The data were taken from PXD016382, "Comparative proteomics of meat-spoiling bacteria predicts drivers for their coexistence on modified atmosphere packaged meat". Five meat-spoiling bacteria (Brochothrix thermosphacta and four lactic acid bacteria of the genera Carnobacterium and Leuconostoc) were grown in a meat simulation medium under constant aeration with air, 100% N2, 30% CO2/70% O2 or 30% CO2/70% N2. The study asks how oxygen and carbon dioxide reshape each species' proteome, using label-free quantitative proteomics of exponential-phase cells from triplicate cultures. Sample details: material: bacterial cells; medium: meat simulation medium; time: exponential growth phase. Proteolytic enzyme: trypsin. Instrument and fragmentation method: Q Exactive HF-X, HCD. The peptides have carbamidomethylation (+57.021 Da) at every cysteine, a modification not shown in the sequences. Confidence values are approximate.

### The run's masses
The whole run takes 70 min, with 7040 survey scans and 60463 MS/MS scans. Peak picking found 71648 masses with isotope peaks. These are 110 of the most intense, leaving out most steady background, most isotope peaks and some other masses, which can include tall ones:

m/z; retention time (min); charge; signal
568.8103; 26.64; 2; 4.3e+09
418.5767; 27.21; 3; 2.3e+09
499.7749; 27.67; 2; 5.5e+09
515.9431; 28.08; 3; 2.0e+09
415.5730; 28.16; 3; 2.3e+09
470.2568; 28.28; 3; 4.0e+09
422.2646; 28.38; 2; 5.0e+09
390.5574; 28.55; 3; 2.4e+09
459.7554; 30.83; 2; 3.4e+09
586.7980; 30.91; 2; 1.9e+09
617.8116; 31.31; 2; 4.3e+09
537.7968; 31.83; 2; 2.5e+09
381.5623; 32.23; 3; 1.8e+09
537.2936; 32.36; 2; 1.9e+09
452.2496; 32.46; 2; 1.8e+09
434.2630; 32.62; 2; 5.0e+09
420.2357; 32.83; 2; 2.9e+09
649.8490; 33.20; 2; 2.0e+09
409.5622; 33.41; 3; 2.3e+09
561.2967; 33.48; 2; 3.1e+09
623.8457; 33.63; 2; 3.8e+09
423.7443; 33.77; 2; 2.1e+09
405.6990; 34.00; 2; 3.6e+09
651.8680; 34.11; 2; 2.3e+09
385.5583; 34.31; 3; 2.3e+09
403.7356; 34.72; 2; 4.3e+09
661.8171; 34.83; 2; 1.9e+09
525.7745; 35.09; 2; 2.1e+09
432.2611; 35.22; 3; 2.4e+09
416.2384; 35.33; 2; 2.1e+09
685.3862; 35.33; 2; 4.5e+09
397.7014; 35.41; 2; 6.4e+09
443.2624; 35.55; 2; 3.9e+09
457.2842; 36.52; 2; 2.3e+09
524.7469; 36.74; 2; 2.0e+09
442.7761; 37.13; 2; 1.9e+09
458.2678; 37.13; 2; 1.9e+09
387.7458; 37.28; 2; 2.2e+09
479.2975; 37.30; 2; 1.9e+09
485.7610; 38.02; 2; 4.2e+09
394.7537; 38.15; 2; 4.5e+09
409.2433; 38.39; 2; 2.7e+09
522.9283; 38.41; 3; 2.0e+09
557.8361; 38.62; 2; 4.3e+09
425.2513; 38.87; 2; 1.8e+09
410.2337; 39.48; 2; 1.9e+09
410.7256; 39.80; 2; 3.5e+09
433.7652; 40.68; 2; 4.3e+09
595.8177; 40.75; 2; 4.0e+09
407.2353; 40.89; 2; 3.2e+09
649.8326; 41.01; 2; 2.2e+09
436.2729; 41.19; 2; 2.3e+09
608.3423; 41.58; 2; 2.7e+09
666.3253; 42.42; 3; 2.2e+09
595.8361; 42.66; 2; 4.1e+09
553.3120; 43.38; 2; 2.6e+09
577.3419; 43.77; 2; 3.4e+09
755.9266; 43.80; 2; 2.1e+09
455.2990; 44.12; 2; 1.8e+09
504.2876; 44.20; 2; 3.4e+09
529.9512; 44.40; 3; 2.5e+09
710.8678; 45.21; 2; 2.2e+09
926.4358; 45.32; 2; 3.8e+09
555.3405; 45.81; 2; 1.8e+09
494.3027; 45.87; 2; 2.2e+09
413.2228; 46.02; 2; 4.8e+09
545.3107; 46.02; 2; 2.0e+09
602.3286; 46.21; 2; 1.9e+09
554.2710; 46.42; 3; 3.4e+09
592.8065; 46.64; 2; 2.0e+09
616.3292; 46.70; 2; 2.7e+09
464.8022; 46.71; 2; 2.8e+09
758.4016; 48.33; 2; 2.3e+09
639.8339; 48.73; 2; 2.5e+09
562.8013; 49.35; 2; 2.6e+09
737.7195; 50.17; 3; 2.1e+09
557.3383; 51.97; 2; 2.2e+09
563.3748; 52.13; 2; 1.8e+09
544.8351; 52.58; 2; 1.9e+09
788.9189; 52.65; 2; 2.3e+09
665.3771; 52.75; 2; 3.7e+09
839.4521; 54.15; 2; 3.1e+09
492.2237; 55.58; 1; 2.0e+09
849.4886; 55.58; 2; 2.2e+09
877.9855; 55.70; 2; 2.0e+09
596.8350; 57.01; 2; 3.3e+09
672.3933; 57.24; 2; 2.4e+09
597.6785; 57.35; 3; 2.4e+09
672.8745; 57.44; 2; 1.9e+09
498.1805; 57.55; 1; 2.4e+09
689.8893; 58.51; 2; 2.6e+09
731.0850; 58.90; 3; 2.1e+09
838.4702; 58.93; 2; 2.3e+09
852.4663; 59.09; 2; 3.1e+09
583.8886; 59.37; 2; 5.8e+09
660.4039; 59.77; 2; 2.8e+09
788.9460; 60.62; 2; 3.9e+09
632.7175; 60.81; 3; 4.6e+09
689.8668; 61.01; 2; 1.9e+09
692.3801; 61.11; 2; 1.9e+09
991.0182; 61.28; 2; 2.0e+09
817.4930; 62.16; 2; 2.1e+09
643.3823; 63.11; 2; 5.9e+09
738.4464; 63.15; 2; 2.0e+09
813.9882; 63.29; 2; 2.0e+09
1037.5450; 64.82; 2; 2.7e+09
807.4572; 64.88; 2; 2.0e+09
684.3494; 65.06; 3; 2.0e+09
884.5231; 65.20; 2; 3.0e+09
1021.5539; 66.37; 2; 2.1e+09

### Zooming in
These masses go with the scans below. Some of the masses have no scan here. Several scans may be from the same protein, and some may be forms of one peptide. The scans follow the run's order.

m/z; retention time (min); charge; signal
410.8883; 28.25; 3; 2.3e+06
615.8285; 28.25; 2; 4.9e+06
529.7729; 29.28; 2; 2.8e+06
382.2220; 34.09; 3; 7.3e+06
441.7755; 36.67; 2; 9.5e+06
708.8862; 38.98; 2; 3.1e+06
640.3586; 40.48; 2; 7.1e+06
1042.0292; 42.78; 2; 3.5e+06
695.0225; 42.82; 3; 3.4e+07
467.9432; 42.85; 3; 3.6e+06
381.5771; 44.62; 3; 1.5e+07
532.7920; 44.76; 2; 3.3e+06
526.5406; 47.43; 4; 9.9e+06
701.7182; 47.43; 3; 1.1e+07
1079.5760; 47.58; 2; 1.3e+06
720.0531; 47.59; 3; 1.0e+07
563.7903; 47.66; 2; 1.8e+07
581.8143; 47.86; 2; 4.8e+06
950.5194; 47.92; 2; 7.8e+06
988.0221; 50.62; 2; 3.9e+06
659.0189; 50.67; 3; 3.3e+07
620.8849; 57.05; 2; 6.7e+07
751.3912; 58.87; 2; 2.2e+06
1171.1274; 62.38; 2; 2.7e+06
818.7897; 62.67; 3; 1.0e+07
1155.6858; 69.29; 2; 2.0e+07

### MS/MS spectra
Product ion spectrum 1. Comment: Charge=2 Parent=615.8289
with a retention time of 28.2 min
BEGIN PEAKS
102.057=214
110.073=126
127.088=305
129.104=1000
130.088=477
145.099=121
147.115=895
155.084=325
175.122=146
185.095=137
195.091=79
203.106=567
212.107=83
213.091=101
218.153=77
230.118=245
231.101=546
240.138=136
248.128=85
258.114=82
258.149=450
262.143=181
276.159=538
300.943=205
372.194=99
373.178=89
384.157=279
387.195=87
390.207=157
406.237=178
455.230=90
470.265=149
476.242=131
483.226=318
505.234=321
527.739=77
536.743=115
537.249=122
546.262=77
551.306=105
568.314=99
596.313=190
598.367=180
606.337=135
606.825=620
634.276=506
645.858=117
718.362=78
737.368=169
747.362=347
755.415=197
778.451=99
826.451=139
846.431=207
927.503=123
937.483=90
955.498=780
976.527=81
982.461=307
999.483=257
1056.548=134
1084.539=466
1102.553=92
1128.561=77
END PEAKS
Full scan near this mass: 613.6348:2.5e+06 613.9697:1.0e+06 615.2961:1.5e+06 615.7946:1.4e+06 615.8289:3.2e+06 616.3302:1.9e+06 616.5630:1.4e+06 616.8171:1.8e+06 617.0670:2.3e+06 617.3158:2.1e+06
Assignment: EQIRVEAEEK - 99%
From: MapZ extracellular domain-containing protein (BTBSAS_10020, A0A2X0QWI5)
Labelled peaks: [(102.057, "a1"), (129.104, "y1-H2O"), (130.088, "y1-NH3"), (147.115, "y1"), (230.118, "a2"), (258.114, "b2"), (258.149, "y2-H2O"), (276.159, "y2"), (387.195, "y3-H2O"), (476.242, "y4"), (551.306, "y9^2+"), (606.825, "parent-H2O^2+"), (755.415, "b6"), (826.451, "b7"), (927.503, "a8"), (937.483, "b8-H2O"), (955.498, "b8"), (1056.548, "a9"), (1084.539, "b9")]

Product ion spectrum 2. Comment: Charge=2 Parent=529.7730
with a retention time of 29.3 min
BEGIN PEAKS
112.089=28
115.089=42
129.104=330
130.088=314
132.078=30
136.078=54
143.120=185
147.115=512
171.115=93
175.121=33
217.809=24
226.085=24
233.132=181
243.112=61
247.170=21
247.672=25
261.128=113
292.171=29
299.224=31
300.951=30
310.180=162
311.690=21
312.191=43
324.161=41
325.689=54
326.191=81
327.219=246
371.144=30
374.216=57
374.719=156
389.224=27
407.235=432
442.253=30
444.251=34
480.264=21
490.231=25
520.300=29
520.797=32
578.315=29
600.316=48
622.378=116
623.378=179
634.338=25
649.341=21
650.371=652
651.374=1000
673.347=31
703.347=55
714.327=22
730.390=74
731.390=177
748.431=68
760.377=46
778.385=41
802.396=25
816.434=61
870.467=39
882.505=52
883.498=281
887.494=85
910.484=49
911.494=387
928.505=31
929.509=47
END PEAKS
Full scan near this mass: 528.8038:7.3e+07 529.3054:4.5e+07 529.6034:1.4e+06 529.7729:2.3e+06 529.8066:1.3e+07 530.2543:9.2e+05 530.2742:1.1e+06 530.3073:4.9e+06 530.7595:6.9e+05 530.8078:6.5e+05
Assignment: NQINVEGER - 40%; else something else - 60%
From: Apea-like HEPN domain-containing protein (CNY62_01365, A0A1D2KDP7), if the peptide is right
Labelled peaks: [(112.089, "imm R-NH3"), (175.121, "y1"), (226.085, "b2-NH3"), (243.112, "b2"), (490.231, "y4"), (703.347, "y6"), (816.434, "y7")]
Probably mixed in: AVRPPEPYK/2 at m/z 528.80, with y1 147.115, b2 171.115, y2 310.180, b3 327.219, y3 407.235, b6 650.371, y6 730.390

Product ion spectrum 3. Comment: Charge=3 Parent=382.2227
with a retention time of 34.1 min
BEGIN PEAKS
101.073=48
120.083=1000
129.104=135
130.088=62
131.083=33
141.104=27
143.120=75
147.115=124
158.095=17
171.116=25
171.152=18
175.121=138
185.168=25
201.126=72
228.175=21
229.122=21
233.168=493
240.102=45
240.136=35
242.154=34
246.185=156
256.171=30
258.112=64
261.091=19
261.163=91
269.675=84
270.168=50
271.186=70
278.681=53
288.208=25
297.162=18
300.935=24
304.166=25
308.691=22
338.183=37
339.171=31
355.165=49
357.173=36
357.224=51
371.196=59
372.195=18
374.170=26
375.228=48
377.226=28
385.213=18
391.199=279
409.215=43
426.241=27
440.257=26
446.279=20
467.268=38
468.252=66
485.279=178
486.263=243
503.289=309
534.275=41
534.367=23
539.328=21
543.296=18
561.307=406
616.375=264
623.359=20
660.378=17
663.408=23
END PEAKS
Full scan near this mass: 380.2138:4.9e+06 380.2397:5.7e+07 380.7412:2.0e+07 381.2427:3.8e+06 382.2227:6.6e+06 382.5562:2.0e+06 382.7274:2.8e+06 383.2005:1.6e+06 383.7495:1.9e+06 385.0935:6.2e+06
Assignment: QKDLVGLSER - 99%
From: MapZ extracellular domain-containing protein (BTBSAS_10020, A0A2X0QWI5)
Labelled peaks: [(101.073, "a1"), (120.083, "b2-H2O^2+"), (158.095, "y1-NH3"), (175.121, "y1"), (240.136, "b2-NH3"), (304.166, "y2"), (355.165, "b3-NH3"), (372.195, "b3"), (374.170, "y3-NH3"), (385.213, "int DLVG"), (391.199, "y3"), (467.268, "b4-H2O"), (468.252, "b4-NH3"), (485.279, "b4"), (543.296, "y5-H2O"), (561.307, "y5"), (623.359, "b6-H2O"), (660.378, "y6")]

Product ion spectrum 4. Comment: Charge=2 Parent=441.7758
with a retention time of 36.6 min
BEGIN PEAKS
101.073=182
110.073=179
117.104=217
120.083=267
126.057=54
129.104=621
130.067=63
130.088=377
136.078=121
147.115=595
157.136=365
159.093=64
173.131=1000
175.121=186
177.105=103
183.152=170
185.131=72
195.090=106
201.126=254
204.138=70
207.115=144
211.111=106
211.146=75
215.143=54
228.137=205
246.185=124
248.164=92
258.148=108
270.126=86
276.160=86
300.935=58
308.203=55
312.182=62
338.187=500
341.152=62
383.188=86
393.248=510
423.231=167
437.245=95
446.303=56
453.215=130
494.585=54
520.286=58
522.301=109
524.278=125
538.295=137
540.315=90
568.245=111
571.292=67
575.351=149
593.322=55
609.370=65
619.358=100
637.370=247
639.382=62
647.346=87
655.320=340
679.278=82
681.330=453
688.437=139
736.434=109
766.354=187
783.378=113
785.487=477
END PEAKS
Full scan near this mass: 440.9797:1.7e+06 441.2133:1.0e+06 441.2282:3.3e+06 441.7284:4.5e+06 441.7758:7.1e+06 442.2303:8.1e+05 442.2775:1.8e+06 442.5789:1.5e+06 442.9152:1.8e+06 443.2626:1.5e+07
Assignment: PPIETVVK - 99%
From: Alcohol dehydrogenase (eutG, A0A1D2KHZ6)
Labelled peaks: [(129.104, "y1-H2O"), (130.088, "y1-NH3"), (147.115, "y1"), (177.105, "b2-H2O"), (215.143, "y4-NH3^2+"), (246.185, "y2"), (308.203, "b3"), (393.248, "y7^2+"), (437.245, "b4"), (446.303, "y4"), (520.286, "b5-H2O"), (538.295, "b5"), (540.315, "int PIETV"), (575.351, "y5"), (609.370, "a6"), (619.358, "b6-H2O"), (637.370, "b6"), (639.382, "int PIETVV"), (688.437, "y6"), (736.434, "b7"), (785.487, "y7")]

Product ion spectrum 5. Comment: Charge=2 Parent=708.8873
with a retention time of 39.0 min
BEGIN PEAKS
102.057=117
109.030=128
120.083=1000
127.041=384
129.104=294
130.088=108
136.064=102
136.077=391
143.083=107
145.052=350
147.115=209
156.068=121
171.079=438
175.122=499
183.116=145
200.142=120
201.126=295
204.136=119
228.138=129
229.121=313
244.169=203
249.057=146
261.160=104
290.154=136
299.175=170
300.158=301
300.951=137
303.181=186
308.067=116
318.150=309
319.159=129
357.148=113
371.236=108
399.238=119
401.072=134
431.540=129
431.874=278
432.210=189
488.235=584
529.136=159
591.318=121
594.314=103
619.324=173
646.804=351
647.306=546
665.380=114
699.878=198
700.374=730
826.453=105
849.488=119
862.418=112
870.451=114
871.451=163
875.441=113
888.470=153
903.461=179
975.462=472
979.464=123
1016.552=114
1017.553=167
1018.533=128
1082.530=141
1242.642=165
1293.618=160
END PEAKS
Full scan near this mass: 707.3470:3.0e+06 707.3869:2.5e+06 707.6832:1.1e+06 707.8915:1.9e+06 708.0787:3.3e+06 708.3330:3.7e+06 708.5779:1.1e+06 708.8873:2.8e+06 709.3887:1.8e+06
Assignment: RLENALETVSER - 90%
From: Sporulation initiation inhibitor protein Soj (CNY62_05855, A0A1D2KG98)
Labelled peaks: [(102.057, "imm E"), (175.122, "y1"), (399.238, "b3"), (591.318, "y5"), (699.878, "parent-H2O^2+"), (700.374, "parent-NH3^2+"), (826.453, "b7"), (1018.533, "y9"), (1242.642, "b11")]

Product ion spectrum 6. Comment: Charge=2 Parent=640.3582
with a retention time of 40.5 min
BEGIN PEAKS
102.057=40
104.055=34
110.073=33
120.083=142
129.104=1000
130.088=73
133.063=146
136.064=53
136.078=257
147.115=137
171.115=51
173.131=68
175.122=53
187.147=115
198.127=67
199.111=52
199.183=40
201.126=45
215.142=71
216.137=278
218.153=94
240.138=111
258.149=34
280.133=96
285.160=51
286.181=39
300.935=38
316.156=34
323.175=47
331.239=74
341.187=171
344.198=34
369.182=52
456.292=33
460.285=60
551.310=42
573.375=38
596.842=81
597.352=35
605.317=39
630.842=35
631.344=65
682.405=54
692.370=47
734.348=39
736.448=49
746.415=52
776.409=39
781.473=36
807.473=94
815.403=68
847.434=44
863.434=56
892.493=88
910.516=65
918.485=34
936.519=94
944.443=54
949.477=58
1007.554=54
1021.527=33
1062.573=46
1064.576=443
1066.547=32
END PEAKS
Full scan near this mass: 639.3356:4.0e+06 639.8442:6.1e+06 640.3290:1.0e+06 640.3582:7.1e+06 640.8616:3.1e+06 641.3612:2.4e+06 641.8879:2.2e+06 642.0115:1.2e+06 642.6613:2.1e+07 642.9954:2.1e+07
Assignment: SKGAEAYIELAK - 99%
From: Sporulation initiation inhibitor protein Soj (CNY62_05855, A0A1D2KG98)
Labelled peaks: [(102.057, "imm E"), (129.104, "y1-H2O"), (130.088, "y1-NH3"), (136.078, "imm Y"), (147.115, "y1"), (198.127, "b2-H2O"), (199.111, "b2-NH3"), (201.126, "y2-NH3"), (216.137, "b2"), (218.153, "y2"), (331.239, "y3"), (344.198, "b4"), (460.285, "y4"), (573.375, "y5"), (596.842, "y11^2+"), (807.473, "y7"), (936.519, "y8"), (949.477, "b9"), (1007.554, "y9"), (1064.576, "y10")]

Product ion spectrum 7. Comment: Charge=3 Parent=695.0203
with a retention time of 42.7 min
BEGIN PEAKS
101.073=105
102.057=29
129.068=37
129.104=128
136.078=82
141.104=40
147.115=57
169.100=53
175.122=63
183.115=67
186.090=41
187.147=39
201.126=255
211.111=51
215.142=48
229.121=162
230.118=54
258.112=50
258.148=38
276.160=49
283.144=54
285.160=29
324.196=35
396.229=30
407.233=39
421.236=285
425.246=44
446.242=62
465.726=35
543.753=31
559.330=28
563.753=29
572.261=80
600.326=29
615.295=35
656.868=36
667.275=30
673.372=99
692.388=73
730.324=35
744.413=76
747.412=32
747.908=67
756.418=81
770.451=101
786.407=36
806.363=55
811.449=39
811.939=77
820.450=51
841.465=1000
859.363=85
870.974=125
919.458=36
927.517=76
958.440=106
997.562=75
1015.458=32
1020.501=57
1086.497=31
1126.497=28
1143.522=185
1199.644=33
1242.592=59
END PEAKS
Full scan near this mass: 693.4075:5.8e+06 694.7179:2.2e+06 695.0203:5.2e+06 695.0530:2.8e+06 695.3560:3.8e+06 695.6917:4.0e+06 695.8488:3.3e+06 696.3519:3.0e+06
Assignment: YNSHIDEVQGVPANLAAER - 99%
From: Alcohol dehydrogenase (eutG, A0A1D2KHZ6)
Labelled peaks: [(101.073, "imm Q"), (102.057, "imm E"), (136.078, "imm Y"), (141.104, "int PA-CO"), (169.100, "int PA"), (175.122, "y1"), (186.090, "int QG"), (201.126, "int ID-CO"), (229.121, "int ID"), (283.144, "int PAN"), (285.160, "int VQG"), (396.229, "int PANL"), (421.236, "y8^2+"), (446.242, "y4"), (543.753, "b9^2+"), (559.330, "y5"), (563.753, "b10-NH3^2+"), (572.261, "b10^2+"), (615.295, "b5"), (673.372, "y6"), (730.324, "b6"), (744.413, "y7"), (841.465, "y8"), (859.363, "b7"), (958.440, "b8"), (997.562, "y10"), (1086.497, "b9"), (1126.497, "b10-NH3"), (1143.522, "b10"), (1242.592, "b11")]

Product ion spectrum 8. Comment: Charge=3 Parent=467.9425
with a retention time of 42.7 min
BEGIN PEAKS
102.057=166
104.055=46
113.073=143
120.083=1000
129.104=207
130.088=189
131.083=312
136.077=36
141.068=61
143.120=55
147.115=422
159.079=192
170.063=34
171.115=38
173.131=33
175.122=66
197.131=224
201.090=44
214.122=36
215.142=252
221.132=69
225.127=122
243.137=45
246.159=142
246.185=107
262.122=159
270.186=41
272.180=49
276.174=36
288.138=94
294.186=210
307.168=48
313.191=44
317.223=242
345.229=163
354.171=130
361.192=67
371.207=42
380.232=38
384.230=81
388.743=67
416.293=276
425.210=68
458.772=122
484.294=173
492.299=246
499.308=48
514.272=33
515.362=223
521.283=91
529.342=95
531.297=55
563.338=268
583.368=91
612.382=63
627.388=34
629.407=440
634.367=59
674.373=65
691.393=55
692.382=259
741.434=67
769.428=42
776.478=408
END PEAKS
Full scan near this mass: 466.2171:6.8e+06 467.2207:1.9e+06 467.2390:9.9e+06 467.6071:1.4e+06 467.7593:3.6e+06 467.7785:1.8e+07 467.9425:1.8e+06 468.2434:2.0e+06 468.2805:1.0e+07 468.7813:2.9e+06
Assignment: LRQTLEMPATLK picked at isotope +1 - 70%; else something else - 30%
From: Alcohol dehydrogenase (eutG, A0A1D2KHZ6), if the peptide is right
Labelled peaks: [(102.057, "imm E"), (104.055, "imm M"), (129.104, "y1-H2O"), (130.088, "y1-NH3"), (147.115, "y1"), (499.308, "b4"), (529.342, "y5"), (612.382, "b5"), (741.434, "b6")]

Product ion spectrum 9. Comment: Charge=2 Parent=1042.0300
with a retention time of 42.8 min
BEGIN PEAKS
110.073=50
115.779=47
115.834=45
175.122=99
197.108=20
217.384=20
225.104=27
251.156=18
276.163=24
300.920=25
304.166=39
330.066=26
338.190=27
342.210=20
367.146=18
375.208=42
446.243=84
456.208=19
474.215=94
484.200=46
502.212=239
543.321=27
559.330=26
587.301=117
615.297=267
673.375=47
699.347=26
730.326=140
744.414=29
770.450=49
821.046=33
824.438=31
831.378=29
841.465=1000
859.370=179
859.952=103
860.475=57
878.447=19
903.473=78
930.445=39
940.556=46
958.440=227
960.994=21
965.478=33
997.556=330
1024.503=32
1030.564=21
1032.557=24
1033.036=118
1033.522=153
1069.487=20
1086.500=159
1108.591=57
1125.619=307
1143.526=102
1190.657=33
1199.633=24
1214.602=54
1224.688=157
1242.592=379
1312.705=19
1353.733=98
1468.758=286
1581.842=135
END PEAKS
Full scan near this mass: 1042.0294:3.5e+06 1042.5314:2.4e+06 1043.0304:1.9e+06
Same neutral mass as scan 7, at another charge and at about the same time. Recurring here: scan 7's b11, y1, y4, y5, y6, y7, y8 and y10.
Assignment: YNSHIDEVQGVPANLAAER - 99%
From: Alcohol dehydrogenase (eutG, A0A1D2KHZ6)
Labelled peaks: [(110.073, "imm H"), (175.122, "y1"), (197.108, "int SH-CO"), (225.104, "int SH"), (251.156, "int HI"), (304.166, "y2"), (375.208, "y3"), (446.243, "y4"), (474.215, "a4"), (484.200, "b4-H2O"), (502.212, "b4"), (559.330, "y5"), (587.301, "a5"), (615.297, "b5"), (673.375, "y6"), (730.326, "b6"), (744.414, "y7"), (824.438, "y8-NH3"), (831.378, "a7"), (841.465, "y8"), (859.370, "b7"), (859.952, "y16^2+"), (903.473, "y17^2+"), (930.445, "a8"), (958.440, "b8"), (997.556, "y10"), (1033.522, "parent-NH3^2+"), (1086.500, "b9"), (1108.591, "y11-NH3"), (1125.619, "y11"), (1143.526, "b10"), (1214.602, "a11"), (1224.688, "y12"), (1242.592, "b11"), (1353.733, "y13"), (1468.758, "y14"), (1581.842, "y15")]

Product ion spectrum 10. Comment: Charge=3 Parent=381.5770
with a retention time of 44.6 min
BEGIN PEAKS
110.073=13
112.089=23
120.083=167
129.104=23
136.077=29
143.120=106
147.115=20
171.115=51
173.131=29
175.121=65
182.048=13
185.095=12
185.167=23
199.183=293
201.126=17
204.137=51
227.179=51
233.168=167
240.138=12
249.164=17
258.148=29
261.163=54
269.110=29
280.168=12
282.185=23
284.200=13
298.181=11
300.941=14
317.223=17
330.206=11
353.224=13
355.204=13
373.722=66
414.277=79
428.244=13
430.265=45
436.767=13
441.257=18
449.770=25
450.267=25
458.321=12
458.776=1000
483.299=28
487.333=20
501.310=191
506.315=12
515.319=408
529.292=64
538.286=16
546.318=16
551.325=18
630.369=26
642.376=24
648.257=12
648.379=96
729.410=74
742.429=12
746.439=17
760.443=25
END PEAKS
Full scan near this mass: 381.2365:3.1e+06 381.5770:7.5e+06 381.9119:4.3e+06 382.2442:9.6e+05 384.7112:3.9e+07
Assignment: LLGLSITNRR - 99%
From: Alcohol dehydrogenase (eutG, A0A1D2KHZ6)
Labelled peaks: [(112.089, "imm R-NH3"), (143.120, "int LG-CO"), (171.115, "int LG"), (173.131, "int LS-CO"), (175.121, "y1"), (199.183, "a2"), (201.126, "int LS"), (227.179, "b2"), (240.138, "int GLS-H2O"), (258.148, "int GLS"), (284.200, "b3"), (330.206, "y5^2+"), (373.722, "y6^2+"), (428.244, "y3-NH3"), (430.265, "y7^2+"), (449.770, "y8-H2O^2+"), (450.267, "y8-NH3^2+"), (458.776, "y8^2+"), (506.315, "y9-H2O^2+"), (515.319, "y9^2+"), (529.292, "y4-NH3"), (546.318, "y4"), (642.376, "y5-NH3"), (729.410, "y6-NH3"), (746.439, "y6")]

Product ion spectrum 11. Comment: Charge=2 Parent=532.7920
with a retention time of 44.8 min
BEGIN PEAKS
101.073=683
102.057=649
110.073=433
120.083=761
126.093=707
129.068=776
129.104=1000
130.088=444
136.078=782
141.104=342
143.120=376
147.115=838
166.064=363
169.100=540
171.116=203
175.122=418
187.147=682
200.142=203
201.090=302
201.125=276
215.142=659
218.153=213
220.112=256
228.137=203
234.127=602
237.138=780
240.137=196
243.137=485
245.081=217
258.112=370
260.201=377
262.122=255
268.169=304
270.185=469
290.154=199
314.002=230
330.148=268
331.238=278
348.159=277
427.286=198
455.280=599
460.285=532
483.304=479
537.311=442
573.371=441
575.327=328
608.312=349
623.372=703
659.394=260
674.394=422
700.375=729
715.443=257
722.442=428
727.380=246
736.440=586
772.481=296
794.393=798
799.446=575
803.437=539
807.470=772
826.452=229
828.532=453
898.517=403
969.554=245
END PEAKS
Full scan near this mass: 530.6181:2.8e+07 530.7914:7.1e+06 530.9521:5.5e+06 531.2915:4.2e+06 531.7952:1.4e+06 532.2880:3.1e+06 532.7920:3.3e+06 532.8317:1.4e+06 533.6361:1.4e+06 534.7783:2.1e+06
Relative to scan 6, the neutral mass is about 215.13 Da lighter. Recurring here: scan 6's y1, y2, y3, y4, y5 and y7. Shifted by that mass: that scan's b4 to 129.068 (b2 here).
Assignment: GAEAYIELAK - 99%
From: Sporulation initiation inhibitor protein Soj (CNY62_05855, A0A1D2KG98)
Labelled peaks: [(101.073, "a2"), (102.057, "imm E"), (129.068, "b2"), (129.104, "y1-H2O"), (130.088, "y1-NH3"), (136.078, "imm Y"), (147.115, "y1"), (200.142, "y2-H2O"), (201.125, "y2-NH3"), (218.153, "y2"), (258.112, "b3"), (331.238, "y3"), (460.285, "y4"), (573.371, "y5"), (736.440, "y6"), (807.470, "y7")]

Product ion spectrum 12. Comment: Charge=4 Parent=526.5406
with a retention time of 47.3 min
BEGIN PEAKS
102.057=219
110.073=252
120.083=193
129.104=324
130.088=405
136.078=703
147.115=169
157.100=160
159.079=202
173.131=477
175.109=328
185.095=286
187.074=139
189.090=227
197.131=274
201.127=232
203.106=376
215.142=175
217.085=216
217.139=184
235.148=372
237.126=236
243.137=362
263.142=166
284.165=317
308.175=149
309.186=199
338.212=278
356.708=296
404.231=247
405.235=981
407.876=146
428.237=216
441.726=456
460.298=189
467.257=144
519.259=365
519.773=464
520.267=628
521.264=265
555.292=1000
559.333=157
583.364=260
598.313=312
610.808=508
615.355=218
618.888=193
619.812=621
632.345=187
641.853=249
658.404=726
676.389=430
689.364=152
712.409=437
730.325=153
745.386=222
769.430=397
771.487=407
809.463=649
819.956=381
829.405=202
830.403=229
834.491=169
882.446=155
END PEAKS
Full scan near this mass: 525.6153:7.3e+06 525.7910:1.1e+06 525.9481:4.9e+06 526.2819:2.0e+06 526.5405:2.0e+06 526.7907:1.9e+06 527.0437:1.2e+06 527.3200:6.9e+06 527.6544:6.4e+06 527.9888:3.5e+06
Assignment: TTVYTGEDALGHLATIANKK - 90%
From: Alcohol dehydrogenase (eutG, A0A1D2KHZ6)
Labelled peaks: [(102.057, "imm E"), (110.073, "imm H"), (129.104, "y1-H2O"), (130.088, "y1-NH3"), (136.078, "imm Y"), (147.115, "y1"), (175.109, "a2"), (185.095, "b2-H2O"), (203.106, "b2"), (284.165, "b3-H2O"), (308.175, "int LGH"), (460.298, "y4"), (583.364, "y11^2+"), (618.888, "y12^2+"), (769.430, "y15^2+"), (819.956, "y16^2+")]
Probably mixed in: KPFSVVIPPPNVTGK/3 at m/z 527.32, with b5 559.333, y6 615.355, b6 658.404, y7 712.409, b7 771.487, y8 809.463

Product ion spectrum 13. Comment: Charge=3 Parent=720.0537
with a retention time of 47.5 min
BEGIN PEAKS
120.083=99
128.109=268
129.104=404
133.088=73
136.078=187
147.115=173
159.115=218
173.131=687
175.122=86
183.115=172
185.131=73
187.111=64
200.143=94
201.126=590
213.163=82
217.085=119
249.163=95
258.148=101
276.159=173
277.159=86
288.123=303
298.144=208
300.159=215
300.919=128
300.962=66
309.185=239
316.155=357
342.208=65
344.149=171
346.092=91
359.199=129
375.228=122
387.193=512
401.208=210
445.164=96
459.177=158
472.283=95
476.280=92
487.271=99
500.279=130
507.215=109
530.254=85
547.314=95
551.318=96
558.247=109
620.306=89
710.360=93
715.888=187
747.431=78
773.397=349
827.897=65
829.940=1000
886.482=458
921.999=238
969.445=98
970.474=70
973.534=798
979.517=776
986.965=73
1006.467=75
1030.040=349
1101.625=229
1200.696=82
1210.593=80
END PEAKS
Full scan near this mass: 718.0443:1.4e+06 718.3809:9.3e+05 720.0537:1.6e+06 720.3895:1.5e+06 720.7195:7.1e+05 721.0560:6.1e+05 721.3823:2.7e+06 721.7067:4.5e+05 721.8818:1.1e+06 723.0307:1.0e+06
Assignment: VTDAILDDDVKPESIATVEK - 99%
From: MapZ extracellular domain-containing protein (BTBSAS_10020, A0A2X0QWI5)
Labelled peaks: [(129.104, "y1-H2O"), (147.115, "y1"), (173.131, "a2"), (183.115, "b2-H2O"), (185.131, "int AI"), (201.126, "b2"), (217.085, "int TD"), (258.148, "y2-H2O"), (276.159, "y2"), (288.123, "int TDA"), (298.144, "b3-H2O"), (300.159, "int DAI"), (316.155, "b3"), (342.208, "int ILD"), (344.149, "int LDD"), (346.092, "int DDD"), (359.199, "a4"), (375.228, "y3"), (387.193, "b4"), (401.208, "int TDAI"), (445.164, "int DDDV"), (459.177, "int LDDD"), (472.283, "a5"), (476.280, "y4"), (487.271, "y9^2+"), (500.279, "b5"), (547.314, "y5"), (551.318, "y10^2+"), (715.888, "y13^2+"), (747.431, "y7"), (773.397, "y14^2+"), (829.940, "y15^2+"), (886.482, "y16^2+"), (921.999, "y17^2+"), (973.534, "y9"), (979.517, "y18^2+"), (1030.040, "y19^2+"), (1101.625, "y10"), (1200.696, "y11")]

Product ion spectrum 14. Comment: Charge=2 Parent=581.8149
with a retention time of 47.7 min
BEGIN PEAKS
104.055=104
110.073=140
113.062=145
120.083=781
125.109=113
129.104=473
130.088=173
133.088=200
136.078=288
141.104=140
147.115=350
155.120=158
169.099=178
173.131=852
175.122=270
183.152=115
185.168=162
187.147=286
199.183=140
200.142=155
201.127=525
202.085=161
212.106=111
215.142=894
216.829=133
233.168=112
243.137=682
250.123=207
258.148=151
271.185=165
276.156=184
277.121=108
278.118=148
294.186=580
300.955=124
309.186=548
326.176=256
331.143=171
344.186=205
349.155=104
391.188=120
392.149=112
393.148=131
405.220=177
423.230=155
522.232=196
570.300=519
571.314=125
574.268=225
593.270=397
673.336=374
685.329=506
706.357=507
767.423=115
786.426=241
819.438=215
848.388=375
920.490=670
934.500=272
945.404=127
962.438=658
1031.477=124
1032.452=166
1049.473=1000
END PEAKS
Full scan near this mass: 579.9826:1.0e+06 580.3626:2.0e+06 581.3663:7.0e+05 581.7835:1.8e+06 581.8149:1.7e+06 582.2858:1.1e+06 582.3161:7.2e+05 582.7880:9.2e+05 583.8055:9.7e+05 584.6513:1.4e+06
Assignment: IETILAMDEK - 99%
From: MapZ extracellular domain-containing protein (BTBSAS_10020, A0A2X0QWI5)
Labelled peaks: [(104.055, "imm M"), (129.104, "y1-H2O"), (130.088, "y1-NH3"), (147.115, "y1"), (215.142, "a2"), (243.137, "b2"), (258.148, "y2-H2O"), (276.156, "y2"), (326.176, "b3-H2O"), (344.186, "b3"), (391.188, "y3"), (522.232, "y4"), (593.270, "y5"), (706.357, "y6"), (819.438, "y7"), (920.490, "y8")]
Probably mixed in: LSNYDFEFK/2 at m/z 581.78, with b2 201.127, y2 294.186, y3 423.230, y4 570.300, y5 685.329, y7 962.438, y8 1049.473

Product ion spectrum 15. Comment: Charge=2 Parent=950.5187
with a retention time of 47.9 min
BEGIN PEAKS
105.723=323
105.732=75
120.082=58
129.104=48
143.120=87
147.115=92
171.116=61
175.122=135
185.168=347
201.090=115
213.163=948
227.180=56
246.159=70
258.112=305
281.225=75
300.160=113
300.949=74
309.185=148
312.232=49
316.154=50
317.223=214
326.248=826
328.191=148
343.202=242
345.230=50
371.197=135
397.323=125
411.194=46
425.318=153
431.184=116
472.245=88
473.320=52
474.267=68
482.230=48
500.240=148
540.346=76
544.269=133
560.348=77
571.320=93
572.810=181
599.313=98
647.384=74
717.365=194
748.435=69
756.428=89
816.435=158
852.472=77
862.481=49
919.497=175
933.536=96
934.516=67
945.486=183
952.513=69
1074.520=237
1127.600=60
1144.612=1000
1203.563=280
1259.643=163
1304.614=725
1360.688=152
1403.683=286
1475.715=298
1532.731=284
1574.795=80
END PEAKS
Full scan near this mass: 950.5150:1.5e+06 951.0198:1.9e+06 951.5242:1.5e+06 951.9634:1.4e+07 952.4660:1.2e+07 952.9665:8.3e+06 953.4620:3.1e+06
Assignment: VLLVDTDPQGNTSSGVGIK - 99%
From: Sporulation initiation inhibitor protein Soj (CNY62_05855, A0A1D2KG98)
Labelled peaks: [(129.104, "y1-H2O"), (143.120, "int GI-CO"), (147.115, "y1"), (171.116, "int GI"), (185.168, "a2"), (213.163, "b2"), (227.180, "int LL"), (316.154, "int VDT"), (317.223, "y3"), (326.248, "b3"), (328.191, "int LVD"), (397.323, "a4"), (425.318, "b4"), (431.184, "int VDTD"), (473.320, "y5"), (540.346, "b5"), (560.348, "y6"), (572.810, "y12^2+"), (647.384, "y7"), (748.435, "y8"), (756.428, "b7"), (862.481, "y9"), (919.497, "y10"), (1144.612, "y12"), (1259.643, "y13"), (1360.688, "y14"), (1475.715, "y15"), (1574.795, "y16")]

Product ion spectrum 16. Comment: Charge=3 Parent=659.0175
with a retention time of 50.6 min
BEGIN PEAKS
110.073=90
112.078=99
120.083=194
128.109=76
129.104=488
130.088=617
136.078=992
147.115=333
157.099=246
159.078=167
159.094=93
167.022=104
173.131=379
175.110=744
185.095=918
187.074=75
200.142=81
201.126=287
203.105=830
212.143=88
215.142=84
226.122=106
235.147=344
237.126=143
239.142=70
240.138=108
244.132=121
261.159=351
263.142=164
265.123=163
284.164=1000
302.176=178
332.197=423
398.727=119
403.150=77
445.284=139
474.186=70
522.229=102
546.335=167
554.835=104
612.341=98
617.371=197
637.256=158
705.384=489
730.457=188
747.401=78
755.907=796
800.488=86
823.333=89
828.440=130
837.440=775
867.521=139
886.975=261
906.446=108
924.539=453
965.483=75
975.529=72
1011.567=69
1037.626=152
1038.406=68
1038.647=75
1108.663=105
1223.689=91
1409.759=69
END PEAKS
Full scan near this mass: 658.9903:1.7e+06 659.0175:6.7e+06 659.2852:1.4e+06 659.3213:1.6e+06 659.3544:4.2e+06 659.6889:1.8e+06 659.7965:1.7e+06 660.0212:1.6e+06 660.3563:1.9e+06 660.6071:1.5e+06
Against scan 12, this peptide measures about 128.10 Da lighter. The peaks in common include scan 12's b2 and y1. Moved by the same mass, divided by the ion's charge: scan 12's y4 to 332.197 (y3 here), y12^2+ to 554.835 (y11^2+ here), y15^2+ to 705.384 (y14^2+ here), y16^2+ to 755.907 (y15^2+ here).
Assignment: TTVYTGEDALGHLATIANK - 99%
From: Alcohol dehydrogenase (eutG, A0A1D2KHZ6)
Labelled peaks: [(110.073, "imm H"), (129.104, "y1-H2O"), (130.088, "y1-NH3"), (136.078, "imm Y"), (147.115, "y1"), (159.078, "int TG"), (173.131, "int TV-CO"), (175.110, "a2"), (185.095, "b2-H2O"), (187.074, "int GE"), (201.126, "int TV"), (203.105, "b2"), (215.142, "int TI"), (235.147, "int VY-CO"), (237.126, "int YT-CO"), (244.132, "y2-NH3"), (261.159, "y2"), (263.142, "int VY"), (265.123, "int YT"), (284.164, "b3-H2O"), (302.176, "b3"), (332.197, "y3"), (403.150, "int TGED"), (445.284, "y4"), (546.335, "y5"), (554.835, "y11^2+"), (617.371, "y6"), (705.384, "y14^2+"), (730.457, "y7"), (747.401, "y15-NH3^2+"), (755.907, "y15^2+"), (828.440, "y16-H2O^2+"), (837.440, "y16^2+"), (867.521, "y8"), (886.975, "y17^2+"), (924.539, "y9"), (1037.626, "y10"), (1108.663, "y11"), (1223.689, "y12"), (1409.759, "y14")]

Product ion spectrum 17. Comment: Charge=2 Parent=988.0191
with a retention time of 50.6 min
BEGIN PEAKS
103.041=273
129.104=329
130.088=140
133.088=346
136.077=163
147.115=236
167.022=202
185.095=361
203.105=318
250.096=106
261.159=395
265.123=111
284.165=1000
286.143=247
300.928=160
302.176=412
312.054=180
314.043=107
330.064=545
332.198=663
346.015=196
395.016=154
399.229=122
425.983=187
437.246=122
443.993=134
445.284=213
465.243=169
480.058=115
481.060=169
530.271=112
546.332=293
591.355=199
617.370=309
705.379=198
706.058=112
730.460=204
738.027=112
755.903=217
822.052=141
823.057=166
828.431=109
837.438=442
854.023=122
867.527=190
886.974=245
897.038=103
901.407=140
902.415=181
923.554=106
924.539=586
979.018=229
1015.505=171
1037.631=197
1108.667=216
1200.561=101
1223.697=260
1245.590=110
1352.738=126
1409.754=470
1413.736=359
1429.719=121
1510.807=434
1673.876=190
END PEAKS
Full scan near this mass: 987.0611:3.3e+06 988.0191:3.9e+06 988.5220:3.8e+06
Same neutral mass as scan 16, in a different charge state and at about the same time. The peaks in common include scan 16's y10, y11, y12, y14, y14^2+, y15^2+, y16^2+ and y17^2+.
Assignment: TTVYTGEDALGHLATIANK - 90%
From: Alcohol dehydrogenase (eutG, A0A1D2KHZ6)
Labelled peaks: [(129.104, "y1-H2O"), (130.088, "y1-NH3"), (136.077, "imm Y"), (147.115, "y1"), (185.095, "b2-H2O"), (203.105, "b2"), (261.159, "y2"), (265.123, "int YT"), (284.165, "b3-H2O"), (302.176, "b3"), (332.198, "y3"), (437.246, "a4"), (445.284, "y4"), (465.243, "b4"), (546.332, "y5"), (617.370, "y6"), (705.379, "y14^2+"), (730.460, "y7"), (755.903, "y15^2+"), (828.431, "y16-H2O^2+"), (837.438, "y16^2+"), (867.527, "y8"), (886.974, "y17^2+"), (924.539, "y9"), (979.018, "parent-H2O^2+"), (1037.631, "y10"), (1108.667, "y11"), (1223.697, "y12"), (1245.590, "b12"), (1352.738, "y13"), (1409.754, "y14"), (1429.719, "b14"), (1510.807, "y15"), (1673.876, "y16")]

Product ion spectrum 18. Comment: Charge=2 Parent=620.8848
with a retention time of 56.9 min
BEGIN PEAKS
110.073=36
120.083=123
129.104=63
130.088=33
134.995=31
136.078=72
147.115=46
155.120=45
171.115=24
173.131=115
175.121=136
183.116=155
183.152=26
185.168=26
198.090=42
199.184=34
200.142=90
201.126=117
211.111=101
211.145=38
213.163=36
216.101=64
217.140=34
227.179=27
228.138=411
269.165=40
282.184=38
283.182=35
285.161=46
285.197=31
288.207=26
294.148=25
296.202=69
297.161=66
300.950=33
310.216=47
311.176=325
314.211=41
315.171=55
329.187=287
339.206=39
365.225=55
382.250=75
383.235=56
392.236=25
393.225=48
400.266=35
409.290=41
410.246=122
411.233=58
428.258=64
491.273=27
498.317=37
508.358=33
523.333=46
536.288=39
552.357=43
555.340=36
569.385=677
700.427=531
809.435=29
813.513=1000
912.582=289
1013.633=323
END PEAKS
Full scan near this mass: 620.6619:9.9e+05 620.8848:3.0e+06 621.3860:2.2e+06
Assignment: LNTVLMPAIIR - 99%
From: Alcohol dehydrogenase (eutG, A0A1D2KHZ6)
Labelled peaks: [(173.131, "int TV-CO"), (175.121, "y1"), (183.116, "int TV-H2O"), (185.168, "int VL-CO"), (198.090, "int NT-H2O"), (199.184, "int II-CO"), (200.142, "a2"), (201.126, "int TV"), (211.111, "b2-NH3"), (213.163, "int VL"), (216.101, "int NT"), (227.179, "int II"), (228.138, "b2"), (282.184, "int PAI"), (285.197, "y5^2+"), (288.207, "y2"), (296.202, "int TVL-H2O"), (297.161, "int NTV-H2O"), (311.176, "b3-H2O"), (314.211, "int TVL"), (315.171, "int NTV"), (329.187, "b3"), (410.246, "b4-H2O"), (411.233, "b4-NH3"), (428.258, "b4"), (498.317, "y9-H2O^2+"), (523.333, "b5-H2O"), (552.357, "y5-NH3"), (555.340, "y10-H2O^2+"), (569.385, "y5"), (700.427, "y6"), (813.513, "y7"), (912.582, "y8"), (1013.633, "y9")]

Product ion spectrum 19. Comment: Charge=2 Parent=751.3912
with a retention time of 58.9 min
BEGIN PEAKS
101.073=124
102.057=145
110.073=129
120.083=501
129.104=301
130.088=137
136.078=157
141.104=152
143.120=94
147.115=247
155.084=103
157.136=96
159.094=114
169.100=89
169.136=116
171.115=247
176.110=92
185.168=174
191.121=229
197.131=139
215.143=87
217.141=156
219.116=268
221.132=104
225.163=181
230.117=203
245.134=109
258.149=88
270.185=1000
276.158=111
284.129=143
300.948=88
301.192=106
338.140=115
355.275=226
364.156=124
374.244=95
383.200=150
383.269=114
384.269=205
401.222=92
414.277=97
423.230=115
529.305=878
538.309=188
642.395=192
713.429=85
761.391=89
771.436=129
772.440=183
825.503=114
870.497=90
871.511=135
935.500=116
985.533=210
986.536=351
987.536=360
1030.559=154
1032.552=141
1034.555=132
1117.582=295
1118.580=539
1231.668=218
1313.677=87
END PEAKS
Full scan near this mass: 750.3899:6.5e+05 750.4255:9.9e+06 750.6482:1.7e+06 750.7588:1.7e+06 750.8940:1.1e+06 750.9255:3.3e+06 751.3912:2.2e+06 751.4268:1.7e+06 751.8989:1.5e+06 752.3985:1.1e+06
Assignment: FTDMTYLLQLEK - 90%
From: Apea-like HEPN domain-containing protein (CNY62_01365, A0A1D2KDP7)
Labelled peaks: [(120.083, "imm F"), (130.088, "y1-NH3"), (136.078, "imm Y"), (147.115, "y1"), (221.132, "a2"), (258.149, "y2-H2O"), (276.158, "y2"), (364.156, "b3")]

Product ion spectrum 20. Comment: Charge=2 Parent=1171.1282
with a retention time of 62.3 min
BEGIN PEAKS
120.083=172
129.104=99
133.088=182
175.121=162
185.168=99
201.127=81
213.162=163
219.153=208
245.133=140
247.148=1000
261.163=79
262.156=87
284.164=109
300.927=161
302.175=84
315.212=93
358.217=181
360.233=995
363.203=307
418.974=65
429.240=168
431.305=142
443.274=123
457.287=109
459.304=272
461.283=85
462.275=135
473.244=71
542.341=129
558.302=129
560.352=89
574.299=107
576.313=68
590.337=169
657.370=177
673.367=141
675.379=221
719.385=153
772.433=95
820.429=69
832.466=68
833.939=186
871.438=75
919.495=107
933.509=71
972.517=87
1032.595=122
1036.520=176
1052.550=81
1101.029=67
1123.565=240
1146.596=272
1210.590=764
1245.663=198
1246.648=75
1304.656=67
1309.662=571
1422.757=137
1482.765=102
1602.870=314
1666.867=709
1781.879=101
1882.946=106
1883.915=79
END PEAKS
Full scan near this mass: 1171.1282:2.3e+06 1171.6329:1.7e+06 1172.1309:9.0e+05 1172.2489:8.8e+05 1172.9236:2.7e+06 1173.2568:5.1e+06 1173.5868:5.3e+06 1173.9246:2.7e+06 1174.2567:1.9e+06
Assignment: VFIVTDPFIVSSGM[+15.9949]IEQVTSR - 99%
From: Alcohol dehydrogenase (eutG, A0A1D2KHZ6)
Labelled peaks: [(120.083, "imm F"), (175.121, "y1"), (185.168, "int IV-CO"), (201.127, "int VT"), (213.162, "int IV"), (219.153, "a2"), (245.133, "int PF"), (247.148, "b2"), (261.163, "int FI"), (262.156, "y2"), (358.217, "int PFI"), (360.233, "b3"), (363.203, "y3"), (429.240, "int IVTD"), (431.305, "a4"), (457.287, "int PFIV"), (459.304, "b4"), (461.283, "int FIVT"), (462.275, "y4"), (473.244, "int DPFI"), (542.341, "b5-H2O"), (560.352, "b5"), (590.337, "y5"), (657.370, "b6-H2O"), (675.379, "b6"), (719.385, "y6"), (772.433, "b7"), (832.466, "y7"), (833.939, "y15^2+"), (919.495, "b8"), (1032.595, "b9"), (1036.520, "y9"), (1123.565, "y10"), (1146.596, "y11-CH4SO"), (1210.590, "y11"), (1245.663, "y12-CH4SO"), (1309.662, "y12"), (1422.757, "y13"), (1602.870, "y15-CH4SO"), (1666.867, "y15"), (1882.946, "y17")]

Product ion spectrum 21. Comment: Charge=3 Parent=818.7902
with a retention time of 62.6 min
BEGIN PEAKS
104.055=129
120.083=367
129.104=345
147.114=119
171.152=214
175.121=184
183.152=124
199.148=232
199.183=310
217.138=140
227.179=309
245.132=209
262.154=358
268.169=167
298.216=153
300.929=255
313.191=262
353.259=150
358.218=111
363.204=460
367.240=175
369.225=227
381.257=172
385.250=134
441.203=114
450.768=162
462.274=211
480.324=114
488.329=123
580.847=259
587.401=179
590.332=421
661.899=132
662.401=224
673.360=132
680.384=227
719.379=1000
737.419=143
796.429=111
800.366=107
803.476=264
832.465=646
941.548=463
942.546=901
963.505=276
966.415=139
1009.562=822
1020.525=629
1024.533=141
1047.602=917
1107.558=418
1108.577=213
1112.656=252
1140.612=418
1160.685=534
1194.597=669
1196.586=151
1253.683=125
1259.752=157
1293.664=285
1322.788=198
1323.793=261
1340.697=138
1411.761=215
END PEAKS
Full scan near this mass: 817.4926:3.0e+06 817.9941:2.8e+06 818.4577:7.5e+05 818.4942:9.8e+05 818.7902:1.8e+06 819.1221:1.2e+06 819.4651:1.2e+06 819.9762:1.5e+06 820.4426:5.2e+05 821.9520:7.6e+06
Assignment: KVFIVTDPFIVSSGMIEQVTSR picked at isotope +1 - 99%
From: Alcohol dehydrogenase (eutG, A0A1D2KHZ6)
Labelled peaks: [(104.055, "imm M"), (120.083, "imm F"), (175.121, "y1"), (217.138, "int PF-CO"), (245.132, "int PF"), (262.154, "y2"), (358.218, "b3-NH3"), (363.204, "y3"), (450.768, "b8^2+"), (462.274, "y4"), (488.329, "b4"), (580.847, "b10^2+"), (587.401, "b5"), (590.332, "y5"), (719.379, "y6"), (737.419, "b14-NH3^2+"), (803.476, "b7"), (832.465, "y7"), (963.505, "y8"), (1020.525, "y9"), (1047.602, "b9"), (1107.558, "y10"), (1160.685, "b10"), (1194.597, "y11"), (1259.752, "b11"), (1293.664, "y12")]

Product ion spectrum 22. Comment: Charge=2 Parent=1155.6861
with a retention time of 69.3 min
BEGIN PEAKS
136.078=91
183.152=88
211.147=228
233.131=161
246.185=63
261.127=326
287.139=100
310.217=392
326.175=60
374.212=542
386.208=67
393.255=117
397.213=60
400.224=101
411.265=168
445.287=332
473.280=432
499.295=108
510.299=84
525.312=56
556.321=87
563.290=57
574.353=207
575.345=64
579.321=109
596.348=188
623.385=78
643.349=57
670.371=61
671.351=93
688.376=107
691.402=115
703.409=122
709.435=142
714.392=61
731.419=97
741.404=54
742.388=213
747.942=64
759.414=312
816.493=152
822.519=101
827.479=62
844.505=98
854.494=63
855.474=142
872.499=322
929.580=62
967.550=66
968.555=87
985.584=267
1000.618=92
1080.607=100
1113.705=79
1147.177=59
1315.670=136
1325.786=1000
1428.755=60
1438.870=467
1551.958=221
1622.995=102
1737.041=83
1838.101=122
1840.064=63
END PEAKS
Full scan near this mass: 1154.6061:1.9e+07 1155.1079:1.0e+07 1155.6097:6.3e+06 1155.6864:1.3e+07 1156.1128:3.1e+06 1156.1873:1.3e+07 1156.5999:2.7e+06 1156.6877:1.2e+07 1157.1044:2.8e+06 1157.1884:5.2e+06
Assignment: YPLVTNAILPDIAILETNLVK - 99%
From: Alcohol dehydrogenase (eutG, A0A1D2KHZ6)
Labelled peaks: [(136.078, "imm Y"), (183.152, "int PL-CO"), (211.147, "int PL"), (233.131, "a2"), (246.185, "y2"), (261.127, "b2"), (287.139, "int TNA"), (310.217, "int PLV"), (326.175, "int LPD"), (374.212, "b3"), (386.208, "int VTNA"), (397.213, "int PDIA"), (400.224, "int TNAI"), (411.265, "int PLVT"), (445.287, "a4"), (473.280, "b4"), (510.299, "int PDIAI"), (525.312, "int PLVTN"), (556.321, "b5-H2O"), (596.348, "int PLVTNA"), (623.385, "int PDIAIL"), (670.371, "b6-H2O"), (671.351, "b6-NH3"), (688.376, "b6"), (703.409, "y6"), (731.419, "a7"), (741.404, "b7-H2O"), (742.388, "b7-NH3"), (759.414, "b7"), (816.493, "y7"), (844.505, "a8"), (854.494, "b8-H2O"), (855.474, "b8-NH3"), (872.499, "b8"), (929.580, "y8"), (968.555, "b9-NH3"), (985.584, "b9"), (1000.618, "y9"), (1113.705, "y10"), (1147.177, "parent-NH3^2+"), (1325.786, "y12"), (1438.870, "y13"), (1551.958, "y14"), (1622.995, "y15"), (1737.041, "y16"), (1838.101, "y17")]

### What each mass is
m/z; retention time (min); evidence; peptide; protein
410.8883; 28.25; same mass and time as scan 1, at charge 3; EQIRVEAEEK; MapZ extracellular domain-containing protein (A0A2X0QWI5)
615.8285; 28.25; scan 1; EQIRVEAEEK; MapZ extracellular domain-containing protein (A0A2X0QWI5)
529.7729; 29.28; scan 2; NQINVEGER (only a guess); Apea-like HEPN domain-containing protein (A0A1D2KDP7), if the peptide is right
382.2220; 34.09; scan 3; QKDLVGLSER; MapZ extracellular domain-containing protein (A0A2X0QWI5)
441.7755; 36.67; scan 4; PPIETVVK; eutG
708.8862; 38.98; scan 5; RLENALETVSER; Sporulation initiation inhibitor protein Soj (A0A1D2KG98)
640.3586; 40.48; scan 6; SKGAEAYIELAK; Sporulation initiation inhibitor protein Soj (A0A1D2KG98)
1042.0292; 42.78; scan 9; YNSHIDEVQGVPANLAAER; eutG
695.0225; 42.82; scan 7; YNSHIDEVQGVPANLAAER; eutG
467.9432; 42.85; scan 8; LRQTLEMPATLK picked at isotope +1 (uncertain); eutG, if the peptide is right
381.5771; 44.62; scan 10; LLGLSITNRR; eutG
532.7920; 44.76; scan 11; GAEAYIELAK; Sporulation initiation inhibitor protein Soj (A0A1D2KG98)
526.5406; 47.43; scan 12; TTVYTGEDALGHLATIANKK; eutG
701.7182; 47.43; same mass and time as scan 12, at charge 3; TTVYTGEDALGHLATIANKK; eutG
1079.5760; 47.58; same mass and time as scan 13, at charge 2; VTDAILDDDVKPESIATVEK; MapZ extracellular domain-containing protein (A0A2X0QWI5)
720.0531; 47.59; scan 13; VTDAILDDDVKPESIATVEK; MapZ extracellular domain-containing protein (A0A2X0QWI5)
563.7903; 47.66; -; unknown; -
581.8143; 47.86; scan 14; IETILAMDEK; MapZ extracellular domain-containing protein (A0A2X0QWI5)
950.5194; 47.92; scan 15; VLLVDTDPQGNTSSGVGIK; Sporulation initiation inhibitor protein Soj (A0A1D2KG98)
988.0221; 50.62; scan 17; TTVYTGEDALGHLATIANK; eutG
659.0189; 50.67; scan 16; TTVYTGEDALGHLATIANK; eutG
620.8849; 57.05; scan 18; LNTVLMPAIIR; eutG
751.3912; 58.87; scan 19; FTDMTYLLQLEK; Apea-like HEPN domain-containing protein (A0A1D2KDP7)
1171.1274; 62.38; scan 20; VFIVTDPFIVSSGM[+15.9949]IEQVTSR; eutG
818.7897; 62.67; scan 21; KVFIVTDPFIVSSGMIEQVTSR picked at isotope +1; eutG
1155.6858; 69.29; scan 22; YPLVTNAILPDIAILETNLVK; eutG

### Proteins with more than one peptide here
- Scans 1, 3, 13 and 14: 4 peptides of MapZ extracellular domain-containing protein (BTBSAS_10020, A0A2X0QWI5). These scans cover residues 148-167, 206-215, 245-254 and 256-265 of its 380 residues.
- Scans 4, 7, 9, 10, 12, 16, 17, 18, 20, 21 and 22: 9 peptides of Alcohol dehydrogenase (eutG, A0A1D2KHZ6). These scans cover residues 8-48, 65-72, 143-163, 262-291 and 298-307 of its 377 residues. Scan 8 may belong here too.
- Scans 5, 6, 11 and 15: 4 peptides of Sporulation initiation inhibitor protein Soj (CNY62_05855, A0A1D2KG98). These scans cover residues 34-52, 107-118 and 236-247 of its 253 residues.